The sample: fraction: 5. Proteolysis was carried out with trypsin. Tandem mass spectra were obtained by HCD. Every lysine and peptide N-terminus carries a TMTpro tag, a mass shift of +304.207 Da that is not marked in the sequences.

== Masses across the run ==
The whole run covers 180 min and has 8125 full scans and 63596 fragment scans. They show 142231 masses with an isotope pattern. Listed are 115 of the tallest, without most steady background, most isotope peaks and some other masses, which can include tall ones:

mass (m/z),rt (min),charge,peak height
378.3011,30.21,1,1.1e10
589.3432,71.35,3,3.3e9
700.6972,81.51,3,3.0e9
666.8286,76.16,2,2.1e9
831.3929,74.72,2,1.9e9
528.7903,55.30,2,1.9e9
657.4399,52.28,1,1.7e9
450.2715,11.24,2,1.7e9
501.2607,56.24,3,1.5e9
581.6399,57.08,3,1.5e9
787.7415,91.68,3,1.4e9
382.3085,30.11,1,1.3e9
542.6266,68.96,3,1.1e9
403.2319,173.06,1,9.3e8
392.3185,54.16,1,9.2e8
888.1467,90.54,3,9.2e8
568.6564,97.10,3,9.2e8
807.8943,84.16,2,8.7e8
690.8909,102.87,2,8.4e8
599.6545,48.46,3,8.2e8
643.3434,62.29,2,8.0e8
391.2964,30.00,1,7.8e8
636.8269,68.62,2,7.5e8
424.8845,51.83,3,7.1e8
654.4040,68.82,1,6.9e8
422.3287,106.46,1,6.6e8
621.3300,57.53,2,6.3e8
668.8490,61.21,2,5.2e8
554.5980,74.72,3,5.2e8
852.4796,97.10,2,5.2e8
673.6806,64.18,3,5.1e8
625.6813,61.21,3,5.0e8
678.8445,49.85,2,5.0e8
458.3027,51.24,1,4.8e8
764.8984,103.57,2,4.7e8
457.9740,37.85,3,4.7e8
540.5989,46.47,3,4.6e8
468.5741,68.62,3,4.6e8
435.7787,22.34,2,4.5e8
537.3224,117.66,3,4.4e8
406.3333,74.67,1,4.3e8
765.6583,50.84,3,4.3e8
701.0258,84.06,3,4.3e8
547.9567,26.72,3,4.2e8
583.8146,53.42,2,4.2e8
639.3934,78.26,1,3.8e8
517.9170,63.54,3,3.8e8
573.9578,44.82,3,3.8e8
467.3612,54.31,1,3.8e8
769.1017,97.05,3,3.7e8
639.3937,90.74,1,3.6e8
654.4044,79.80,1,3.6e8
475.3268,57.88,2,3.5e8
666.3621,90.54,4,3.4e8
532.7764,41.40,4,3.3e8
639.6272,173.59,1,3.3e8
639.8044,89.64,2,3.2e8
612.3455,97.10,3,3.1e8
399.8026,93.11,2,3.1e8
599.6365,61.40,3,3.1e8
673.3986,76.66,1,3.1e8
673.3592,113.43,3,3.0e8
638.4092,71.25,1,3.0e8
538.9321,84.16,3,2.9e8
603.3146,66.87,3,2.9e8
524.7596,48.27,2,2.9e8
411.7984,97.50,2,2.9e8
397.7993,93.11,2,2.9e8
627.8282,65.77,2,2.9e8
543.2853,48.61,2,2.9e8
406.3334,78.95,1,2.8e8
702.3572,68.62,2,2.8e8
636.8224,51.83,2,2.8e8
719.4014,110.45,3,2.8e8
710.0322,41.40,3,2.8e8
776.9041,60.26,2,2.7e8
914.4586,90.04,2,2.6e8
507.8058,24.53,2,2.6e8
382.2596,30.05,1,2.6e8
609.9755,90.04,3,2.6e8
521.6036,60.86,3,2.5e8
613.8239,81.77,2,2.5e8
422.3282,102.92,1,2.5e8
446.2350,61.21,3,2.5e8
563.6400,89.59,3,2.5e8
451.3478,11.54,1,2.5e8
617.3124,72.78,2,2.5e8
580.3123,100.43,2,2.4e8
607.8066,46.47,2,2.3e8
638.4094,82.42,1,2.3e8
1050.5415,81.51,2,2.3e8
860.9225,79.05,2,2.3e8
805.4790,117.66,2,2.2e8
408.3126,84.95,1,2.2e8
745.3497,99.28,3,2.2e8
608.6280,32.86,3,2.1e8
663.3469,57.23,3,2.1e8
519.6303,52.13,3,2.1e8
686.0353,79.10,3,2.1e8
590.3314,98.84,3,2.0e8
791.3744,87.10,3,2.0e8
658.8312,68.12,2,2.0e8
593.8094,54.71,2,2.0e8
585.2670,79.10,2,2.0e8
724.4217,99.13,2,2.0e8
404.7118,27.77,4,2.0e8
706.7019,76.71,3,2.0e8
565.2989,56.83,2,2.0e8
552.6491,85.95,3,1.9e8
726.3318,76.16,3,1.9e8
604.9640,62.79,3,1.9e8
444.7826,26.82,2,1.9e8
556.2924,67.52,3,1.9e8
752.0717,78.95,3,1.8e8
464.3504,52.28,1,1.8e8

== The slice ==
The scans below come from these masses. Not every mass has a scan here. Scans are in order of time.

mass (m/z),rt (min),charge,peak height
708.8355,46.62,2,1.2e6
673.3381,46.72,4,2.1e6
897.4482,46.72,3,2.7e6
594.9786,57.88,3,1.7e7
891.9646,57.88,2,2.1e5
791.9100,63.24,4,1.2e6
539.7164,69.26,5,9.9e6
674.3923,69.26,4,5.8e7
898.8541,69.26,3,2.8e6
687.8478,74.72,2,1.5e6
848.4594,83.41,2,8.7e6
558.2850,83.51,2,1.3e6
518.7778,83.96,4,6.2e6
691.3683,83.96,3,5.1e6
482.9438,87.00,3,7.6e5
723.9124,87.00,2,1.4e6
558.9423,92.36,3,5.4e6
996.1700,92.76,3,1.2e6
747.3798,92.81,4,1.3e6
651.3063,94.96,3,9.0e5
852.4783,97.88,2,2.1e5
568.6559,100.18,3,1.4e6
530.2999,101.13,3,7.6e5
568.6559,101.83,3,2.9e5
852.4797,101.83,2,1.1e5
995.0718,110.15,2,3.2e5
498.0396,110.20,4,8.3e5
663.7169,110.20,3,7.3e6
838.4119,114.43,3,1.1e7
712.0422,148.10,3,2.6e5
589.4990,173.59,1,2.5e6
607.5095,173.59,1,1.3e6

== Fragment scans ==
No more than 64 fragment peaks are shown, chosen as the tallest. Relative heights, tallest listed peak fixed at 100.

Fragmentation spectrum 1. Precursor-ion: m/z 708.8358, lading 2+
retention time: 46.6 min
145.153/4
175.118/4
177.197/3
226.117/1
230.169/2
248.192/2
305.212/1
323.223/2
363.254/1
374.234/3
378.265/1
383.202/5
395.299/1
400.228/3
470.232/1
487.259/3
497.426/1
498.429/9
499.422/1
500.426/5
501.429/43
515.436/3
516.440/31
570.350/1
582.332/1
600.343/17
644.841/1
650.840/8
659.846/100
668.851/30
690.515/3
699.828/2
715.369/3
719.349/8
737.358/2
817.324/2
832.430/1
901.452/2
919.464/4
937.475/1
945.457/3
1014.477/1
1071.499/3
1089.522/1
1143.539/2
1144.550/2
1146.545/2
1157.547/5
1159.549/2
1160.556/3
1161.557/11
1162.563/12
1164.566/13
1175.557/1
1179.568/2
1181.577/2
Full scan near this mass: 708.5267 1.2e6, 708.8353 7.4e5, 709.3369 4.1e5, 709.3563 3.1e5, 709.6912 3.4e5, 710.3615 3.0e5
What each peak is:
175.12 y1 +R
400.23 y3 +PQ
487.26 y4 +S
600.34 y5 +L
715.37 y6 +D
945.46 y8 +TE
817.32 b4
383.20 y3-NH3
470.23 y4-NH3
582.33 y5-H2O
719.35 b4-H3PO4
832.43 b5-H3PO4
919.46 b6-H3PO4
659.85 precursor-H3PO4^2+
699.83 precursor-H2O^2+
226.12 internal PQ
305.21 cleaved tag
Assignment: S[Phospho]TEDLSPQR - near certain

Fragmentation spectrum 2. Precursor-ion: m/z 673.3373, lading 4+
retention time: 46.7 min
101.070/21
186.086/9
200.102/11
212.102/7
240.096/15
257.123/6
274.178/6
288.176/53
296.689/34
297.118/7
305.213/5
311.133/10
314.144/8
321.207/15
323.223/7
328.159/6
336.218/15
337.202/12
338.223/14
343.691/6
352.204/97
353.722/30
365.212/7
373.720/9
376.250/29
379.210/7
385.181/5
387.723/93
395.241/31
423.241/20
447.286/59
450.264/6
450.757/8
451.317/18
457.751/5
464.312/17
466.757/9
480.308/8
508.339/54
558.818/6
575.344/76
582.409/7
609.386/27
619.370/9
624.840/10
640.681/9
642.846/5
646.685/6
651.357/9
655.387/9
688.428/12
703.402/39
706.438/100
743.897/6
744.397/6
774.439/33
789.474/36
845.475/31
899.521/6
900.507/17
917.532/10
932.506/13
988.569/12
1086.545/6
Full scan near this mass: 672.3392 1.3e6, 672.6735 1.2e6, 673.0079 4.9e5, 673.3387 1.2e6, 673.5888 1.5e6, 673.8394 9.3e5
What each peak is:
451.32 y1 +K
508.34 y2 +G
609.39 y3 +T
706.44 y4 +P
353.72 y4^2+
1086.55 y7 +AQT[Phospho]
376.25 b1 +A
447.29 b2 +A
575.34 b3 +Q
703.40 b4 +Q
774.44 b5 +A
845.48 b6 +A
932.51 b7 +S
688.43 y4-H2O
789.47 y5-H3PO4
395.24 y5-H3PO4^2+
917.53 y6-H3PO4
988.57 y7-H3PO4
558.82 y8-H3PO4^2+
651.36 y10-H3PO4^2+
743.90 y12-H3PO4^2+
186.09 internal GQ
200.10 internal AQ
257.12 internal QQ
314.14 internal QGQ
328.16 internal AQQ
385.18 internal GQQA
101.07 immonium Q
305.21 cleaved tag
744.40 y12-H3PO4^2+ 13C
Assignment: AAQQAASSSGQGQQAQT[Phospho]PTGK - near certain

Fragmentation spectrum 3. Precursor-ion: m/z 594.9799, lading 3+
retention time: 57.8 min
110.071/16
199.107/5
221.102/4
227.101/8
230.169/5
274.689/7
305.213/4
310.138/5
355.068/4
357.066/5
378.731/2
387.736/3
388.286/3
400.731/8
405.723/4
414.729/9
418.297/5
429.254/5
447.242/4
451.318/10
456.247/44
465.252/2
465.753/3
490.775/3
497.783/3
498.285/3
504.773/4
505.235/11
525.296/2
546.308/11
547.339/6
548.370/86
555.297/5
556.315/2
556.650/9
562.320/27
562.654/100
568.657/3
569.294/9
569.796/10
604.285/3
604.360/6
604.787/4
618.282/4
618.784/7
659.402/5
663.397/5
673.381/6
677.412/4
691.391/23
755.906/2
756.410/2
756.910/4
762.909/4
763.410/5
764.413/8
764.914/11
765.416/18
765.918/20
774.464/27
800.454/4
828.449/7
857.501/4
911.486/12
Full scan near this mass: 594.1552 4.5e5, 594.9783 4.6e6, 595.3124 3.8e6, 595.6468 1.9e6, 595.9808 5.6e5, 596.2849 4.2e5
What each peak is:
451.32 y1 +K
548.37 y2 +P
274.69 y2^2+
677.41 y3 +E
774.46 y4 +P
387.74 y4^2+
418.30 b1 +L
547.34 b2 +E
604.36 b3 +G
691.39 b4 +S
828.45 b5 +H
414.73 b5^2+
505.24 b6^2+ +T[Phospho]
618.28 b8^2+ +PE
659.40 y3-H2O
378.73 y4-H2O^2+
857.50 y5-H3PO4
429.25 y5-H3PO4^2+
497.78 y6-H3PO4^2+
673.38 b4-H2O
405.72 b5-H2O^2+
911.49 b6-H3PO4
456.25 b6-H3PO4^2+
504.77 b7-H3PO4^2+
569.29 b8-H3PO4^2+
663.40 a4
800.45 a5
562.32 precursor-H3PO4^3+
199.11 internal PE-CO
227.10 internal PE
110.07 immonium H
305.21 cleaved tag
498.29 y6-H3PO4^2+ 13C
569.80 b8-H3PO4^2+ 13C
Assignment: LEGSHT[Phospho]PEPK - near certain

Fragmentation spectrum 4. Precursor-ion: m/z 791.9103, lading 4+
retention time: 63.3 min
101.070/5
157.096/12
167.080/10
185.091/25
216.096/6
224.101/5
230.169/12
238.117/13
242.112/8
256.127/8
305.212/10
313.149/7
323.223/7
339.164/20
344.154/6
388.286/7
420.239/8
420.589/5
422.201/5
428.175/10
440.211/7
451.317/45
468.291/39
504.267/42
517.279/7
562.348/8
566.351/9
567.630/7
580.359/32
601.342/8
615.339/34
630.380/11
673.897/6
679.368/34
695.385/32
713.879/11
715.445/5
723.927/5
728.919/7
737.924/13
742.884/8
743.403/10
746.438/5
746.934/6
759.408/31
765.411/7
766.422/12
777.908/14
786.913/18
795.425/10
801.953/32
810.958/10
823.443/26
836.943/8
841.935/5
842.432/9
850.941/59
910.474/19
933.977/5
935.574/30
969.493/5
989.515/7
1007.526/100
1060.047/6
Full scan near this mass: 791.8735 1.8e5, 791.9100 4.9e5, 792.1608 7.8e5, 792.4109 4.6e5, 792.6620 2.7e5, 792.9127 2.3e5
What each peak is:
451.32 y1 +K
580.36 y2 +E
695.39 y3 +D
766.42 y4 +A
823.44 y5 +G
910.47 y6 +S
1007.53 y7 +P
504.27 y7^2+
420.24 b1 +D
517.28 b3^2+ +KT[Phospho]
615.34 b5^2+ +PV
679.37 b6^2+ +Q
786.91 b8^2+ +SQ
850.94 b9^2+ +Q
562.35 y2-H2O
989.52 y7-H2O
935.57 b3-H3PO4
468.29 b3-H3PO4^2+
566.35 b5-H3PO4^2+
630.38 b6-H3PO4^2+
673.90 b7-H3PO4^2+
713.88 b7-H2O^2+
737.92 b8-H3PO4^2+
777.91 b8-H2O^2+
801.95 b9-H3PO4^2+
841.94 b9-H2O^2+
842.43 b9-NH3^2+
933.98 b11-H2O^2+
969.49 b12-H2O^2+
157.10 internal PS-CO
167.08 internal PS-H2O
185.09 internal PS
216.10 internal QS
224.10 internal PSG-H2O
238.12 internal PSA-H2O
242.11 internal PSG
256.13 internal PSA
313.15 internal QPS
344.15 internal QSQ
428.18 internal PSGAD
101.07 immonium Q
305.21 cleaved tag
Assignment: DKT[Phospho]PVQSQQPSATTPSGADEK - near certain

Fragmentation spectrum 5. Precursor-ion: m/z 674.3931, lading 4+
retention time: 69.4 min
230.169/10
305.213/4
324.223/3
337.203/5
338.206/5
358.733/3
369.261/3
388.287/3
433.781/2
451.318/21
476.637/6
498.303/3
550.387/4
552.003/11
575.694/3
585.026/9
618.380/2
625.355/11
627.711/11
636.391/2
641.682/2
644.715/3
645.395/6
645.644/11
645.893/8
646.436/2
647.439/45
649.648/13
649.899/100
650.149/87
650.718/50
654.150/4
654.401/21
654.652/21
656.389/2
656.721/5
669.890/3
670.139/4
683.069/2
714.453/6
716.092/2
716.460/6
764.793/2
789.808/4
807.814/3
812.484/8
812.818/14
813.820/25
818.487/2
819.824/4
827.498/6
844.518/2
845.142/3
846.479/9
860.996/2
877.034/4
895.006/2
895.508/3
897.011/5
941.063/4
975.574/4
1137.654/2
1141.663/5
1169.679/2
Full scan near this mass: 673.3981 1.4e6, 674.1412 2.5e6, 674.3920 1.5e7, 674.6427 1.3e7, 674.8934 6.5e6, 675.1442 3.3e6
What each peak is:
451.32 y1 +K
550.39 y2 +V
647.44 y3 +P
324.22 y3^2+
369.26 b1^2+ +K
433.78 b2^2+ +E
498.30 b3^2+ +E
714.45 b4^2+ +K
476.64 b4^3+
827.50 b6^2+ +PE
552.00 b6^3+
877.03 b7^2+ +V
585.03 b7^3+
941.06 b8^2+ +Q
627.71 b8^3+
716.46 y4-H3PO4
358.73 y4-H3PO4^2+
844.52 y5-H3PO4
1169.68 y8-H3PO4
818.49 b6-H2O^2+
975.57 b9-H3PO4^2+
649.90 precursor-H3PO4^4+
669.89 precursor-H2O^4+
670.14 precursor-NH3^4+
305.21 cleaved tag
650.15 precursor-H3PO4^4+ 13C
Assignment: KEEKPEVQS[Phospho]PVK - near certain

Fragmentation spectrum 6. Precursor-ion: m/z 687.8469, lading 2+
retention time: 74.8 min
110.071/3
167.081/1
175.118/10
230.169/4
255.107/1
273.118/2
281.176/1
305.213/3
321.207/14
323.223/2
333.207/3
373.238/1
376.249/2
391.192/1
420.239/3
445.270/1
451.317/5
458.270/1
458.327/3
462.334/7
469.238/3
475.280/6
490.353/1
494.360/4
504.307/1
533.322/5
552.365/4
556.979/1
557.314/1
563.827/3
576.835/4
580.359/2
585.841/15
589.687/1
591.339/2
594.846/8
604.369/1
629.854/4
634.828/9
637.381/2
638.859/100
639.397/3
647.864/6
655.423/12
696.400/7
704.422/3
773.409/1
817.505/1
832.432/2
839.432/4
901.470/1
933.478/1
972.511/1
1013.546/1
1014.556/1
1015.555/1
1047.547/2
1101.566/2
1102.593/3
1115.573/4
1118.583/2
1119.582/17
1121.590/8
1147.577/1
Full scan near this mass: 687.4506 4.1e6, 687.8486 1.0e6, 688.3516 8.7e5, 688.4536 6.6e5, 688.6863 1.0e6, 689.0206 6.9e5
What each peak is:
175.12 y1 +R
391.19 y3 +TD
376.25 b1 +A
504.31 b2 +Q
591.34 b3 +S
704.42 b4 +L
817.51 b5 +L
273.12 y2-NH3
773.41 y7-H3PO4
901.47 y8-H3PO4
1102.59 b8-H3PO4
638.86 precursor-H3PO4^2+
305.21 cleaved tag
Assignment: AQSLLS[Phospho]TDR - likely

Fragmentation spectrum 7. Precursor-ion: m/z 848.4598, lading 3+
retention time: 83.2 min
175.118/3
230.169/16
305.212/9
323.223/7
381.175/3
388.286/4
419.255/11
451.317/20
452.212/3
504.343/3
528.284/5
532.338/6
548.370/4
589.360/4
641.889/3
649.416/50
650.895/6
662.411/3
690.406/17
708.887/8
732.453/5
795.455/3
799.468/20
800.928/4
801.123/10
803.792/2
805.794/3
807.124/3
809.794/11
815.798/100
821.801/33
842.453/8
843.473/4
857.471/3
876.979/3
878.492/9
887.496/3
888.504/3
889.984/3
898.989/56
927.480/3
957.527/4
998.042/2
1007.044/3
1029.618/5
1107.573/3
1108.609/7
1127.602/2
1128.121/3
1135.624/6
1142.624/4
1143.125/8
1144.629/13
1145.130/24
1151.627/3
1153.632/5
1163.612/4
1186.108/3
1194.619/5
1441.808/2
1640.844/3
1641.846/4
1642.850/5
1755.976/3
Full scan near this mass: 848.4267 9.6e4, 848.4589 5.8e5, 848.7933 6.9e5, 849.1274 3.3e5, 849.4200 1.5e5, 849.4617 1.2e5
What each peak is:
451.32 y1 +K
649.42 y3 +PT
1127.60 y7
927.48 y14^2+
419.26 b1 +N
532.34 b2 +L
589.36 b3 +G
690.41 b4 +T
888.50 b6 +PT
1163.61 b9 +SST
708.89 b11^2+ +PR
800.93 b13^2+ +PS
857.47 b14^2+ +I
732.45 y4-H3PO4
1029.62 y7-H3PO4
641.89 y9-H3PO4^2+
1755.98 y14-H3PO4
878.49 y14-H3PO4^2+
957.53 b7-H2O
898.99 b15-H3PO4^2+
998.04 b17-H3PO4^2+
504.34 a2
662.41 a4
1135.62 a9
815.80 precursor-H3PO4^3+
842.45 precursor-H2O^3+
305.21 cleaved tag
Assignment: NLGTPTSSTPRPSIT[Phospho]PTK - near certain

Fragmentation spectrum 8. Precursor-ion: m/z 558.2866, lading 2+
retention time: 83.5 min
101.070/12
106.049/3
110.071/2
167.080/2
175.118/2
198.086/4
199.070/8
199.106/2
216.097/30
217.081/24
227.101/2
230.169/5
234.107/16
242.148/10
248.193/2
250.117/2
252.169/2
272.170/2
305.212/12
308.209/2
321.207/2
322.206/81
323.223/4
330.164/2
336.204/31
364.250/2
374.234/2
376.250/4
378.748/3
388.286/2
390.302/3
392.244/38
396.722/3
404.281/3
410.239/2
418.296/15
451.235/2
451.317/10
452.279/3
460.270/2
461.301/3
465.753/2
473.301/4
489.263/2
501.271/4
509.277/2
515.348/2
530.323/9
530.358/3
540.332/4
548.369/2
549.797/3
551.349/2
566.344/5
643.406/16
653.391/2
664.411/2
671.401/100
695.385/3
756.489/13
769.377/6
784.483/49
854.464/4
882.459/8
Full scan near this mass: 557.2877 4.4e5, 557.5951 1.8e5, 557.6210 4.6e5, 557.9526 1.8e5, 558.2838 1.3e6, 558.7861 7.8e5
What each peak is:
106.05 y1 +S
234.11 y2 +Q
460.27 y4 +LL
392.24 b1 +S
769.38 b4 +PS[Phospho]L
882.46 b5 +L
216.10 y2-H2O
217.08 y2-NH3
330.16 y3-NH3
671.40 b4-H3PO4
784.48 b5-H3PO4
364.25 a1
461.30 a2
854.46 a5
242.15 internal LQ
101.07 immonium Q
305.21 cleaved tag
Assignment: SPS[Phospho]LLQS - near certain

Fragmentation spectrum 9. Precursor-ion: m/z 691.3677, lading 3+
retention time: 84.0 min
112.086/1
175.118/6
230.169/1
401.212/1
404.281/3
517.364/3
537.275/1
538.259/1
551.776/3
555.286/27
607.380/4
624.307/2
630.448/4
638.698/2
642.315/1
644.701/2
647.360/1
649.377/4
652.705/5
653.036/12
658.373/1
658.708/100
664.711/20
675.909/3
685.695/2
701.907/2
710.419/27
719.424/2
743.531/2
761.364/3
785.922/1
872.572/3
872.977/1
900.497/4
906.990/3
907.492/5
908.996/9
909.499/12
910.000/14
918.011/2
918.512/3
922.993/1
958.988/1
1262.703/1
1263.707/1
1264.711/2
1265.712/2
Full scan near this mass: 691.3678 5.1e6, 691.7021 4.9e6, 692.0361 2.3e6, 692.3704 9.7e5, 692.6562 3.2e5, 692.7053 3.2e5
What each peak is:
175.12 y1 +R
401.21 y3 +PE
555.29 y5 +PG
404.28 b1 +V
517.36 b2 +L
630.45 b3 +L
743.53 b4 +L
872.57 b5 +E
607.38 b8^2+ +ANR
675.91 b9^2+ +H
537.28 y5-H2O
538.26 y5-NH3
624.31 y6-H3PO4
761.36 y7-H3PO4
551.78 y10-H3PO4^2+
785.92 y14-H3PO4^2+
710.42 b10-H3PO4^2+
900.50 b14-H3PO4^2+
658.71 precursor-H3PO4^3+
685.70 precursor-NH3^3+
112.09 immonium R-NH3
Assignment: VLLLEANRHS[Phospho]PGPER - near certain

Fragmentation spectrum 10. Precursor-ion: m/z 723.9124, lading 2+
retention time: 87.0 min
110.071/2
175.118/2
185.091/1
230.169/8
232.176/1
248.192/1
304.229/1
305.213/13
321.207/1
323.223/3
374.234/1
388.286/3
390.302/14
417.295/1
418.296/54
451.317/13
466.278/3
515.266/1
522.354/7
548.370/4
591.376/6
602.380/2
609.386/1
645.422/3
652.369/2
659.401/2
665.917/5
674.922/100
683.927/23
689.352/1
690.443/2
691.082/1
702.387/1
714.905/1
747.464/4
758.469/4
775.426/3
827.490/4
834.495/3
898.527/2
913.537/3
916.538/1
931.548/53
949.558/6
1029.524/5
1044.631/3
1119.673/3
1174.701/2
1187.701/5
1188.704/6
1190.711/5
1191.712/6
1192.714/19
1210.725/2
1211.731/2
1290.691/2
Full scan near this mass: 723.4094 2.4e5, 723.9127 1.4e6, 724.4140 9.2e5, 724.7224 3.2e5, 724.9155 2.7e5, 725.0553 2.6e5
What each peak is:
451.32 y1 +K
522.35 y2 +A
689.35 y3 +S[Phospho]
1029.52 y7
515.27 y7^2+
418.30 b1 +L
602.38 b3 +PS
659.40 b4 +G
758.47 b5 +V
591.38 y3-H3PO4
690.44 y4-H3PO4
747.46 y5-H3PO4
374.23 y5-H3PO4^2+
834.50 y6-H3PO4
931.55 y7-H3PO4
466.28 y7-H3PO4^2+
827.49 b6-H3PO4
898.53 b7-H3PO4
390.30 a1
674.92 precursor-H3PO4^2+
714.91 precursor-H2O^2+
185.09 internal PS
305.21 cleaved tag
Assignment: LPSGVS[Phospho]AK - near certain

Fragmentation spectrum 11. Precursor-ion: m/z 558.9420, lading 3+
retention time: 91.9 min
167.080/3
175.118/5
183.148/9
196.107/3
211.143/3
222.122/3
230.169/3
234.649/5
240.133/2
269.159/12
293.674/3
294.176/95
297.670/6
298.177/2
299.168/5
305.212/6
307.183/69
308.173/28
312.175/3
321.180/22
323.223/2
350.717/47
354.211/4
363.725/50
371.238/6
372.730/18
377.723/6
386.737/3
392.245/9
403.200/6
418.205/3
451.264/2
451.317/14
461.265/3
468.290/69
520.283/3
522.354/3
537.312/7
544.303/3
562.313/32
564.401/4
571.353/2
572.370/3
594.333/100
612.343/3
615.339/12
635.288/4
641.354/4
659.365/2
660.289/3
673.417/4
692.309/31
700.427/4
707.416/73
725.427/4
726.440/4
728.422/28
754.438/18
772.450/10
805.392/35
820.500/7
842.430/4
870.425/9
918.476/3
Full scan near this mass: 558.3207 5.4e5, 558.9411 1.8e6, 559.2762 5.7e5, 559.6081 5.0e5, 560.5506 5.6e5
What each peak is:
175.12 y1 +R
371.24 y3 +PV
468.29 y4 +P
234.65 y4^2+
635.29 y5 +S[Phospho]
692.31 y6 +G
805.39 y7 +I
403.20 y7^2+
918.48 y8 +I
392.25 b1 +S
660.29 b3 +TS[Phospho]
870.43 b5 +PI
354.21 y3-NH3
451.26 y4-NH3
537.31 y5-H3PO4
269.16 y5-H3PO4^2+
594.33 y6-H3PO4
297.67 y6-H3PO4^2+
707.42 y7-H3PO4
820.50 y8-H3PO4
562.31 b3-H3PO4
659.37 b4-H3PO4
772.45 b5-H3PO4
842.43 a5
183.15 internal PI-CO
211.14 internal PI
305.21 cleaved tag
Assignment: STS[Phospho]PIIGS[Phospho]PPVR - likely; ST[Phospho]SPIIGS[Phospho]PPVR - long shot
The peaks do not settle the modification site.

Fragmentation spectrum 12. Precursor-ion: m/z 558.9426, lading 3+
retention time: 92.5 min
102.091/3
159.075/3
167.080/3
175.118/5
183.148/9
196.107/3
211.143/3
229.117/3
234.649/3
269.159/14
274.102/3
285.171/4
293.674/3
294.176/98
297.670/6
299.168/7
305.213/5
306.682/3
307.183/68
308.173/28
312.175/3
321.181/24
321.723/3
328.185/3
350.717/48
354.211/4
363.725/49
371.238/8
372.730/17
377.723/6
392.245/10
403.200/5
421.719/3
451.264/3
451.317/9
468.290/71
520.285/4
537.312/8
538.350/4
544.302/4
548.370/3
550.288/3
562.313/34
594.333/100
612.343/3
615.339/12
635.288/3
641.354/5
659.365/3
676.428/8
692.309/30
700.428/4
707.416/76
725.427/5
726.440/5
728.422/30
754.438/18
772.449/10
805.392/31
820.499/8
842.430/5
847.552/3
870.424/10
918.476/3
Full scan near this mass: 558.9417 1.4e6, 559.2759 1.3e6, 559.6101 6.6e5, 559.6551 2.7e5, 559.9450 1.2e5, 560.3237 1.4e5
What each peak is:
175.12 y1 +R
371.24 y3 +PV
468.29 y4 +P
234.65 y4^2+
635.29 y5 +S[Phospho]
692.31 y6 +G
805.39 y7 +I
403.20 y7^2+
918.48 y8 +I
392.25 b1 +S
870.42 b5
354.21 y3-NH3
451.26 y4-NH3
537.31 y5-H3PO4
269.16 y5-H3PO4^2+
594.33 y6-H3PO4
297.67 y6-H3PO4^2+
707.42 y7-H3PO4
820.50 y8-H3PO4
562.31 b3-H3PO4
659.37 b4-H3PO4
772.45 b5-H3PO4
842.43 a5
183.15 internal PI-CO
211.14 internal PI
305.21 cleaved tag
Assignment: STS[Phospho]PIIGS[Phospho]PPVR - likely; ST[Phospho]SPIIGS[Phospho]PPVR - long shot
The peaks do not settle the modification site.

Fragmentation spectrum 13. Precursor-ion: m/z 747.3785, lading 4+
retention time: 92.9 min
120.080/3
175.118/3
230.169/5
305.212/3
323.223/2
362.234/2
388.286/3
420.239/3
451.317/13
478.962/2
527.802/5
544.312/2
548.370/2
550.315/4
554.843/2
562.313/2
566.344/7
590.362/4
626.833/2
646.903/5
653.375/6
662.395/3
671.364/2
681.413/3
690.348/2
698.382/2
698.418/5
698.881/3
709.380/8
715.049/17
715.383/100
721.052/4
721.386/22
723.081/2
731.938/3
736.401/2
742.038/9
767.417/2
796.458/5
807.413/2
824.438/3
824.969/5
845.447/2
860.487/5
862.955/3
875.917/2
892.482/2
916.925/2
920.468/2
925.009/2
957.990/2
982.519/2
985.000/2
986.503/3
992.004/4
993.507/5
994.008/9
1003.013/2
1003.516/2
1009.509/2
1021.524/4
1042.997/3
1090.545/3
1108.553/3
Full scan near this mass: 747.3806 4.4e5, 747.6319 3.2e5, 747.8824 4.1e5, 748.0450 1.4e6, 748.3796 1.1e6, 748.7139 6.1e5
What each peak is:
451.32 y1 +K
566.34 y2 +D
653.38 y3 +S
767.42 y4 +N
824.44 y5 +G
554.84 b4^2+
590.36 b5^2+ +A
646.90 b6^2+ +L
845.45 b9^2+ +S[Phospho]TE
807.41 y5-NH3
681.41 b7-H3PO4^2+
731.94 b8-H3PO4^2+
796.46 b9-H3PO4^2+
824.97 b10-H3PO4^2+
860.49 b11-H3PO4^2+
925.01 b12-H3PO4^2+
982.52 b13-H3PO4^2+
305.21 cleaved tag
Assignment: KLEEALS[Phospho]TEGAEDTGNSDK - very likely; KLEEALST[Phospho]EGAEDTGNSDK - long shot
The peaks do not settle the modification site.

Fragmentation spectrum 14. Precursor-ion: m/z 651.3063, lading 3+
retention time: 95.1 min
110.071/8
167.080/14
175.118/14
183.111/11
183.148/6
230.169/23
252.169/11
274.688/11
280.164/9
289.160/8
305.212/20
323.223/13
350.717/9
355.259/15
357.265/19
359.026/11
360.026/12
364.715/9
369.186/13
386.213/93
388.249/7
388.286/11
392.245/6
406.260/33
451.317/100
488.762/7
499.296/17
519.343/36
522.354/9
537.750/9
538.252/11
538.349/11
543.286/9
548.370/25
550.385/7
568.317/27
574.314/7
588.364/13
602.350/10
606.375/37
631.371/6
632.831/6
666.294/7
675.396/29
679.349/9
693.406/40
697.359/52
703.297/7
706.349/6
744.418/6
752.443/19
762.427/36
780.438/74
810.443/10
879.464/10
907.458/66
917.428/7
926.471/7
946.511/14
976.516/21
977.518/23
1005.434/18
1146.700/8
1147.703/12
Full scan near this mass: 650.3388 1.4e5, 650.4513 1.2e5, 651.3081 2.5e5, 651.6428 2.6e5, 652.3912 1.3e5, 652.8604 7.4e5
What each peak is:
175.12 y1 +R
289.16 y3 +GG
386.21 y4 +P
499.30 y5 +L
666.29 y6 +S[Phospho]
406.26 b1 +T
519.34 b2 +I
606.38 b3 +S
693.41 b4 +S
780.44 b5 +S
369.19 y4-NH3
568.32 y6-H3PO4
697.36 y7-H3PO4
810.44 y8-H3PO4
537.75 y10-H3PO4^2+
588.36 b3-H2O
675.40 b4-H2O
762.43 b5-H2O
946.51 b7-H3PO4
752.44 a5
305.21 cleaved tag
538.25 y10-H3PO4^2+ 13C
Assignment: TISSSPS[Phospho]IES[Phospho]LPGGR - near certain

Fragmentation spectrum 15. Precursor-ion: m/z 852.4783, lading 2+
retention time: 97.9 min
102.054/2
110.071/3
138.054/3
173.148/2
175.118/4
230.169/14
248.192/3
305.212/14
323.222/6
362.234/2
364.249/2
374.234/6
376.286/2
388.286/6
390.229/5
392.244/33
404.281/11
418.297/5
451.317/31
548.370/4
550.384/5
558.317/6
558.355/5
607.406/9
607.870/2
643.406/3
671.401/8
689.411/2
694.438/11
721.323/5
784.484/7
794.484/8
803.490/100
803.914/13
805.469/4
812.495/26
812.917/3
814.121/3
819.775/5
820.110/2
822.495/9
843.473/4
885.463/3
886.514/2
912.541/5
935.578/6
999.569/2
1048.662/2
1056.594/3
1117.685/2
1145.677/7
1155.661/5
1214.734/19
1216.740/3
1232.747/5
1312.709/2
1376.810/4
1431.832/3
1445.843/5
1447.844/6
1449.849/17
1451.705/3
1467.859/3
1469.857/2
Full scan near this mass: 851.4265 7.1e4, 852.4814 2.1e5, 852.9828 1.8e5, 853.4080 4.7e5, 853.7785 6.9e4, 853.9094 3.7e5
Against scan 8, this peptide measures about 588.38 Da heavier. The peaks in common include that scan's b1. Shifted by that mass: scan 8's y1 to 694.44 (y4 here), y2 to 822.50 (y5 here), y4 to 1048.66 (y7 here).
What each peak is:
451.32 y1 +K
550.38 y2 +V
607.41 y3 +G
694.44 y4 +S
822.50 y5 +Q
935.58 y6 +L
1048.66 y7 +L
1312.71 y9 +PS[Phospho]
392.24 b1 +S
805.47 y5-NH3
1117.69 y8-H3PO4
1214.73 y9-H3PO4
607.87 y9-H3PO4^2+
558.32 b3-H3PO4
671.40 b4-H3PO4
784.48 b5-H3PO4
912.54 b6-H3PO4
999.57 b7-H3PO4
1056.59 b8-H3PO4
1155.66 b9-H3PO4
364.25 a1
803.49 precursor-H3PO4^2+
843.47 precursor-H2O^2+
305.21 cleaved tag
Assignment: SPS[Phospho]LLQSGVK - near certain

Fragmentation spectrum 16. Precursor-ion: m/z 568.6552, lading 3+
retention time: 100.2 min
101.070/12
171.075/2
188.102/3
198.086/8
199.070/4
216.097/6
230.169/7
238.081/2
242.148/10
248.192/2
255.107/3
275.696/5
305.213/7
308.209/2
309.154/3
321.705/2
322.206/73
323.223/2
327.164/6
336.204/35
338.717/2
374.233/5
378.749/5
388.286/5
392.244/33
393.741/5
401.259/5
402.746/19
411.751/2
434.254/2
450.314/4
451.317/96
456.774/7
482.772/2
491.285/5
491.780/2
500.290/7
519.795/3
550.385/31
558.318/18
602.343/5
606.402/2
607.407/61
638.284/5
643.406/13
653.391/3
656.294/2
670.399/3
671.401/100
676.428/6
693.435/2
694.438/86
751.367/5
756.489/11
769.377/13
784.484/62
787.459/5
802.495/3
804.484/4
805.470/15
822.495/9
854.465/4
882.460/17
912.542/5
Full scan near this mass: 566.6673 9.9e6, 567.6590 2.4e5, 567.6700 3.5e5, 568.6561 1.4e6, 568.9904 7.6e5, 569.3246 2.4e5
Same neutral mass as scan 15, at another charge, but 2 min later. A modification may sit on another residue here, which would move the fragments between the two sites. Recurring here: scan 15's y1, y2, y3, y4 and y5.
What each peak is:
451.32 y1 +K
550.39 y2 +V
275.70 y2^2+
607.41 y3 +G
694.44 y4 +S
822.50 y5 +Q
411.75 y5^2+
656.29 b3 +S[Phospho]PS
769.38 b4 +L
882.46 b5 +L
676.43 y4-H2O
338.72 y4-H2O^2+
804.48 y5-H2O
805.47 y5-NH3
402.75 y5-H2O^2+
558.32 b3-H3PO4
638.28 b3-H2O
671.40 b4-H3PO4
751.37 b4-H2O
784.48 b5-H3PO4
912.54 b6-H3PO4
854.47 a5
188.10 internal QS-CO
198.09 internal QS-H2O
216.10 internal QS
242.15 internal LQ
101.07 immonium Q
305.21 cleaved tag
Assignment: S[Phospho]PSLLQSGVK - likely; SPS[Phospho]LLQSGVK - long shot
The peaks do not settle the modification site.

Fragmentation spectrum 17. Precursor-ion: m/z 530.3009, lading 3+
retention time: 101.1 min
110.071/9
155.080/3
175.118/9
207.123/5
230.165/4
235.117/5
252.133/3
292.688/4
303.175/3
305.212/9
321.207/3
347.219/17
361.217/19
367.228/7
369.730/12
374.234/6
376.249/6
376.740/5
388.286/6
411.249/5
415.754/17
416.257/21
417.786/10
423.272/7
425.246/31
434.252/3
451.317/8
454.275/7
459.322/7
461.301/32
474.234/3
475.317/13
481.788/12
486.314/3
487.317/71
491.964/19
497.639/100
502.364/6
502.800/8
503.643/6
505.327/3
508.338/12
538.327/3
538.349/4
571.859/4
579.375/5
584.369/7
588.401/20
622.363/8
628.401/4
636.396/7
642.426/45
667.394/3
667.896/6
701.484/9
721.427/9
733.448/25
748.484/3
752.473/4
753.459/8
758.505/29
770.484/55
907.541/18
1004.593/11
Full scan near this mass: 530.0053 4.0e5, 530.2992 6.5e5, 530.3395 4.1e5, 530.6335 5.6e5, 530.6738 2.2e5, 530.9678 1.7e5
What each peak is:
175.12 y1 +R
303.18 y2 +Q
416.26 y3 +L
642.43 y5 +LL
770.48 y6 +Q
907.54 y7 +H
454.28 y7^2+
1004.59 y8 +P
502.80 y8^2+
474.23 b5^2+
753.46 y6-NH3
487.32 b2-H3PO4
584.37 b3-H3PO4
721.43 b4-H3PO4
361.22 b4-H3PO4^2+
425.25 b5-H3PO4^2+
481.79 b6-H3PO4^2+
538.33 b7-H3PO4^2+
497.64 precursor-H3PO4^3+
207.12 internal PH-CO
235.12 internal PH
110.07 immonium H
305.21 cleaved tag
Assignment: S[Phospho]LPHQLLLQR - near certain

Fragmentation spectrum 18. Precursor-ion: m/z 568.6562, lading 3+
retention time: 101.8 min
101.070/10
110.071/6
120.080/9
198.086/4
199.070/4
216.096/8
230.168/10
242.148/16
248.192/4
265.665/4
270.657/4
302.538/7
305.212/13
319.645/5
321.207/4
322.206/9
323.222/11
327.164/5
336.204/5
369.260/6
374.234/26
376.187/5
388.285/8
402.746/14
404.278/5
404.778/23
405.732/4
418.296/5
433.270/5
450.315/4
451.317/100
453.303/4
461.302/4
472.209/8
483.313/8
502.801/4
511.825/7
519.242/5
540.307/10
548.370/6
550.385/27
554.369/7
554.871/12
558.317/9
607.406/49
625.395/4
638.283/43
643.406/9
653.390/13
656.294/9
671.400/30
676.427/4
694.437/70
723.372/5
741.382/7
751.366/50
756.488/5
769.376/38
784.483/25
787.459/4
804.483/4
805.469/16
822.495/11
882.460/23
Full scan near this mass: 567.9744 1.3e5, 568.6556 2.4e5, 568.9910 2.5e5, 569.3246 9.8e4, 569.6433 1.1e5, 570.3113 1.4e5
Same neutral mass as scan 15, at another charge, but 4 min later. A modification may sit on another residue here, which would move the fragments between the two sites. Recurring here: that scan's y1, y2, y3, y4 and y5.
What each peak is:
451.32 y1 +K
550.39 y2 +V
607.41 y3 +G
694.44 y4 +S
822.50 y5 +Q
472.21 b1 +S[Phospho]
656.29 b3 +PS
769.38 b4 +L
882.46 b5 +L
676.43 y4-H2O
804.48 y5-H2O
805.47 y5-NH3
402.75 y5-H2O^2+
558.32 b3-H3PO4
638.28 b3-H2O
671.40 b4-H3PO4
751.37 b4-H2O
784.48 b5-H3PO4
741.38 a4
198.09 internal QS-H2O
216.10 internal QS
242.15 internal LQ
101.07 immonium Q
305.21 cleaved tag
Assignment: S[Phospho]PSLLQSGVK - near certain

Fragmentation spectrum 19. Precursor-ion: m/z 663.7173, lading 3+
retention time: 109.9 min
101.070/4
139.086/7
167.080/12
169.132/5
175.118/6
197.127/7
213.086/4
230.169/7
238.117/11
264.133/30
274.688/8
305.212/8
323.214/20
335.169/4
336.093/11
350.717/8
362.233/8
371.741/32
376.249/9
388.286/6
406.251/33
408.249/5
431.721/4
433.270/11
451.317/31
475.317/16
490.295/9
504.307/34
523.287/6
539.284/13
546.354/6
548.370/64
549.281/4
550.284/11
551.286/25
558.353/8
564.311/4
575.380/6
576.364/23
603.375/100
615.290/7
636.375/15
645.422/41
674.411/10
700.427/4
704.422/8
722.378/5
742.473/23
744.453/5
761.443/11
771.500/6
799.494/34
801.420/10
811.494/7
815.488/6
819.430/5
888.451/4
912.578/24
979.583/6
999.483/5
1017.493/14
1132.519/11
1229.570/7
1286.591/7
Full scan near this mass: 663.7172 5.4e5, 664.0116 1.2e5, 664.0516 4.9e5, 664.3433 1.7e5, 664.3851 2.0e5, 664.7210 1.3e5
What each peak is:
451.32 y1 +K
548.37 y2 +P
274.69 y2^2+
645.42 y3 +P
323.21 y3^2+
742.47 y4 +P
371.74 y4^2+
539.28 y7^2+ +PAS[Phospho]
376.25 b1 +A
433.27 b2 +G
504.31 b3 +A
603.38 b4 +V
700.43 b5 +P
799.49 b6 +V
912.58 b7 +L
811.49 y5-H3PO4
406.25 y5-H3PO4^2+
979.58 y7-H3PO4
490.30 y7-H3PO4^2+
575.38 a4
771.50 a6
169.13 internal VP-CO
197.13 internal VP
336.09 internal PAS[Phospho]
305.21 cleaved tag
Assignment: AGAVPVLPAS[Phospho]PPPK - near certain

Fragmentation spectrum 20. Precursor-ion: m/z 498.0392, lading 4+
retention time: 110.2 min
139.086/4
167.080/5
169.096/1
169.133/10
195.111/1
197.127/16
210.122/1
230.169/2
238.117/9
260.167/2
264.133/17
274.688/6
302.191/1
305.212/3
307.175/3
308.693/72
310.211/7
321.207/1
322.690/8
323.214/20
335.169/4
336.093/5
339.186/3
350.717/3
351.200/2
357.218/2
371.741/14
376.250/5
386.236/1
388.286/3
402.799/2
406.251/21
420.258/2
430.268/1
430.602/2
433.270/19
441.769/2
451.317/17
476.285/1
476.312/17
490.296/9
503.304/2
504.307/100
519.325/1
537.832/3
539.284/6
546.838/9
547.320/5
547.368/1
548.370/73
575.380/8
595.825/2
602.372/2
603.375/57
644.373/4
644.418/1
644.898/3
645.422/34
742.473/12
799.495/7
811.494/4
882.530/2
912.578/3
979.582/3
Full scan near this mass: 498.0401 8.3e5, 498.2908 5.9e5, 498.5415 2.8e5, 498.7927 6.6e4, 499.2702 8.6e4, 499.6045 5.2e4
The same neutral mass as scan 19, in a different charge state and at about the same time. Recurring here: that scan's y1, y2, y2^2+, y3, y3^2+, y4, y4^2+ and y7^2+.
What each peak is:
451.32 y1 +K
548.37 y2 +P
274.69 y2^2+
645.42 y3 +P
323.21 y3^2+
742.47 y4 +P
371.74 y4^2+
539.28 y7^2+ +PAS[Phospho]
595.83 y8^2+ +L
376.25 b1 +A
433.27 b2 +G
504.31 b3 +A
603.38 b4 +V
799.50 b6 +PV
912.58 b7 +L
811.49 y5-H3PO4
406.25 y5-H3PO4^2+
882.53 y6-H3PO4
441.77 y6-H3PO4^2+
979.58 y7-H3PO4
490.30 y7-H3PO4^2+
546.84 y8-H3PO4^2+
644.90 y10-H3PO4^2+
476.31 a3
575.38 a4
169.10 internal PA
169.13 internal VP-CO
195.11 internal PP
197.13 internal VP
310.21 internal PVL
336.09 internal PAS[Phospho]
305.21 cleaved tag
Assignment: AGAVPVLPAS[Phospho]PPPK - near certain

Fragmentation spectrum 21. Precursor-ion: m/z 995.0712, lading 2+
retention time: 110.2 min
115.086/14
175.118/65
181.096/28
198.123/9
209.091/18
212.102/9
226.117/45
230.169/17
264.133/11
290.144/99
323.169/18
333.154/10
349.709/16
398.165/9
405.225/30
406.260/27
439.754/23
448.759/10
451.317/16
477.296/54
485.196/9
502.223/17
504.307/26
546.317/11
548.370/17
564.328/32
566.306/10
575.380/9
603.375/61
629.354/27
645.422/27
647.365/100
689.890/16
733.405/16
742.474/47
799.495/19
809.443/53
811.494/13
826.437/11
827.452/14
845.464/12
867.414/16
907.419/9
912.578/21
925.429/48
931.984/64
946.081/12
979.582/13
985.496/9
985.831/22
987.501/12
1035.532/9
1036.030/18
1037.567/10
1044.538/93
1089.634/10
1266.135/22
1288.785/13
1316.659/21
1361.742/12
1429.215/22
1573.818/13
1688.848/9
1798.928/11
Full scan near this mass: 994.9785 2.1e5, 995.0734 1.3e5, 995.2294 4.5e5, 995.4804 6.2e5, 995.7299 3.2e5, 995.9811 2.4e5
Same neutral mass as scan 20, at another charge and at about the same time. Shared peaks include scan 20's b3, b4, b6, b7, y1, y2, y3 and y4.
What each peak is:
451.32 y1 +K
548.37 y2 +P
645.42 y3 +P
742.47 y4 +P
504.31 b3 +AGA
603.38 b4 +V
799.50 b6 +PV
912.58 b7 +L
811.49 y5-H3PO4
979.58 y7-H3PO4
1288.79 y10-H3PO4
575.38 a4
946.08 precursor-H3PO4^2+
Assignment: AGAVPVLPAS[Phospho]PPPK - near certain

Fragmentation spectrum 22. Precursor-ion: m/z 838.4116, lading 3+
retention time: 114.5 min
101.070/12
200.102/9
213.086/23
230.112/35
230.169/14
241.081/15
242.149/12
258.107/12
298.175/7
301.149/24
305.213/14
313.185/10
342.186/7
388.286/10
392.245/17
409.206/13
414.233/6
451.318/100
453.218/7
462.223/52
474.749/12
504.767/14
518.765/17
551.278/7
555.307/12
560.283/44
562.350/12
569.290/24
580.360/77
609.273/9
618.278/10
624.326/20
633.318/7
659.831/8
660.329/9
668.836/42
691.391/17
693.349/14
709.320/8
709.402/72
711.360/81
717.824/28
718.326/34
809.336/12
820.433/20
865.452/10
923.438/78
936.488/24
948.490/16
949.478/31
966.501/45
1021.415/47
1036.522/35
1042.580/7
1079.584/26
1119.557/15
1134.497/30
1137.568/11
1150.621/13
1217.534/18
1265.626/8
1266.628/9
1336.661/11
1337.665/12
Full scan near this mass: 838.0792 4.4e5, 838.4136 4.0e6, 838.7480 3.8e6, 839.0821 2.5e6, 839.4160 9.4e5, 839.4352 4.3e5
What each peak is:
451.32 y1 +K
580.36 y2 +E
709.40 y3 +E
966.50 y5 +QE
1079.58 y6 +L
1150.62 y7 +A
392.25 b1 +S
555.31 b2 +Y
809.34 b4 +SS[Phospho]
1021.42 b6 +PD
1134.50 b7 +I
562.35 y2-H2O
691.39 y3-H2O
820.43 y4-H2O
948.49 y5-H2O
949.48 y5-NH3
474.75 y5-H2O^2+
624.33 b3-H2O
711.36 b4-H3PO4
923.44 b6-H3PO4
1036.52 b7-H3PO4
1137.57 b8-H3PO4
1217.53 b8-H2O
1265.63 b9-H3PO4
1336.66 b10-H3PO4
200.10 internal QA
213.09 internal PD
230.11 internal TQ
242.15 internal LQ
258.11 internal QE
301.15 internal TQA
313.19 internal QAL
414.23 internal ITQA
101.07 immonium Q
305.21 cleaved tag
1266.63 b9-H3PO4 13C
1337.67 b10-H3PO4 13C
Assignment: SYSS[Phospho]PDITQALQEEEK - long shot; SYS[Phospho]SPDITQALQEEEK - long shot; SYS[Phospho]SPDITQAIQEEEK - long shot

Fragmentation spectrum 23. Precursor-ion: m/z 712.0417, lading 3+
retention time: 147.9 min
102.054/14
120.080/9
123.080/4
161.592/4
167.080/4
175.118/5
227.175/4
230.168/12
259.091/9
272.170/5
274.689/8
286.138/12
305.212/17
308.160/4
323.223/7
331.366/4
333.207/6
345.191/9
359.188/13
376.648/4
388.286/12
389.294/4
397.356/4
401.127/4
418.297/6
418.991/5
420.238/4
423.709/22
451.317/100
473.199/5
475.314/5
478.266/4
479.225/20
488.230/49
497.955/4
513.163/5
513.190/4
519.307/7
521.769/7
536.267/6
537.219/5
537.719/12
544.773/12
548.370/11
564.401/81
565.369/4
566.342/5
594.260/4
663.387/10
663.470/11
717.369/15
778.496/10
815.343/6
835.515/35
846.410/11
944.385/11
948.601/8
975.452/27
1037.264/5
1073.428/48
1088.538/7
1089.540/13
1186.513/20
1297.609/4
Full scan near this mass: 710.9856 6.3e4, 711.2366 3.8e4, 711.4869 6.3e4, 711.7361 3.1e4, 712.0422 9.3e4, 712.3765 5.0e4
What each peak is:
451.32 y1 +K
564.40 y2 +L
663.47 y3 +V
778.50 y4 +D
835.52 y5 +G
948.60 y6 +L
420.24 b1 +D
519.31 b2 +V
815.34 b4 +S[Phospho]E
944.39 b5 +E
1073.43 b6 +E
1186.51 b7 +L
717.37 b4-H3PO4
846.41 b5-H3PO4
975.45 b6-H3PO4
1088.54 b7-H3PO4
227.18 internal LL
259.09 internal EE
286.14 internal LGD
102.05 immonium E
305.21 cleaved tag
Assignment: DVS[Phospho]EEELLGDVLK - near certain

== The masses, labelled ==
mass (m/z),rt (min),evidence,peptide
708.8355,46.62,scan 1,S[Phospho]TEDLSPQR
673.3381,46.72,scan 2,AAQQAASSSGQGQQAQT[Phospho]PTGK
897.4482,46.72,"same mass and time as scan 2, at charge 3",AAQQAASSSGQGQQAQT[Phospho]PTGK
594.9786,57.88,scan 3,LEGSHT[Phospho]PEPK
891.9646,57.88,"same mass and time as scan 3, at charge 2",LEGSHT[Phospho]PEPK
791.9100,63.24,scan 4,DKT[Phospho]PVQSQQPSATTPSGADEK
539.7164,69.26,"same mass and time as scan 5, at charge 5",KEEKPEVQS[Phospho]PVK
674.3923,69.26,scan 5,KEEKPEVQS[Phospho]PVK
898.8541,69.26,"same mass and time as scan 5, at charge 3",KEEKPEVQS[Phospho]PVK
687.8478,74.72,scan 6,AQSLLS[Phospho]TDR (uncertain)
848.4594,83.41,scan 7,NLGTPTSSTPRPSIT[Phospho]PTK
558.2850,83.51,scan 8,SPS[Phospho]LLQS
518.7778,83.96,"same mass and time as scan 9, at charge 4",VLLLEANRHS[Phospho]PGPER
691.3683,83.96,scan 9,VLLLEANRHS[Phospho]PGPER
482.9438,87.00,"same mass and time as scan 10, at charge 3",LPSGVS[Phospho]AK
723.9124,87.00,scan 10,LPSGVS[Phospho]AK
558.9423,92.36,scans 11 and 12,STS[Phospho]PIIGS[Phospho]PPVR (site uncertain)
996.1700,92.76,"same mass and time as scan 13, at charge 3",KLEEALS[Phospho]TEGAEDTGNSDK (site uncertain)
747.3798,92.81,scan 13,KLEEALS[Phospho]TEGAEDTGNSDK (site uncertain)
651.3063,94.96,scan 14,TISSSPS[Phospho]IES[Phospho]LPGGR
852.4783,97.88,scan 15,SPS[Phospho]LLQSGVK
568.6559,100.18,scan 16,S[Phospho]PSLLQSGVK (site uncertain)
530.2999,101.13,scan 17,S[Phospho]LPHQLLLQR
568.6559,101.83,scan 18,S[Phospho]PSLLQSGVK
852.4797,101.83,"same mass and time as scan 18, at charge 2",S[Phospho]PSLLQSGVK
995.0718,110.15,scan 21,AGAVPVLPAS[Phospho]PPPK
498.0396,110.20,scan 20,AGAVPVLPAS[Phospho]PPPK
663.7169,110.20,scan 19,AGAVPVLPAS[Phospho]PPPK
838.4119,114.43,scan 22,SYSS[Phospho]PDITQALQEEEK (site uncertain)
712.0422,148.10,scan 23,DVS[Phospho]EEELLGDVLK
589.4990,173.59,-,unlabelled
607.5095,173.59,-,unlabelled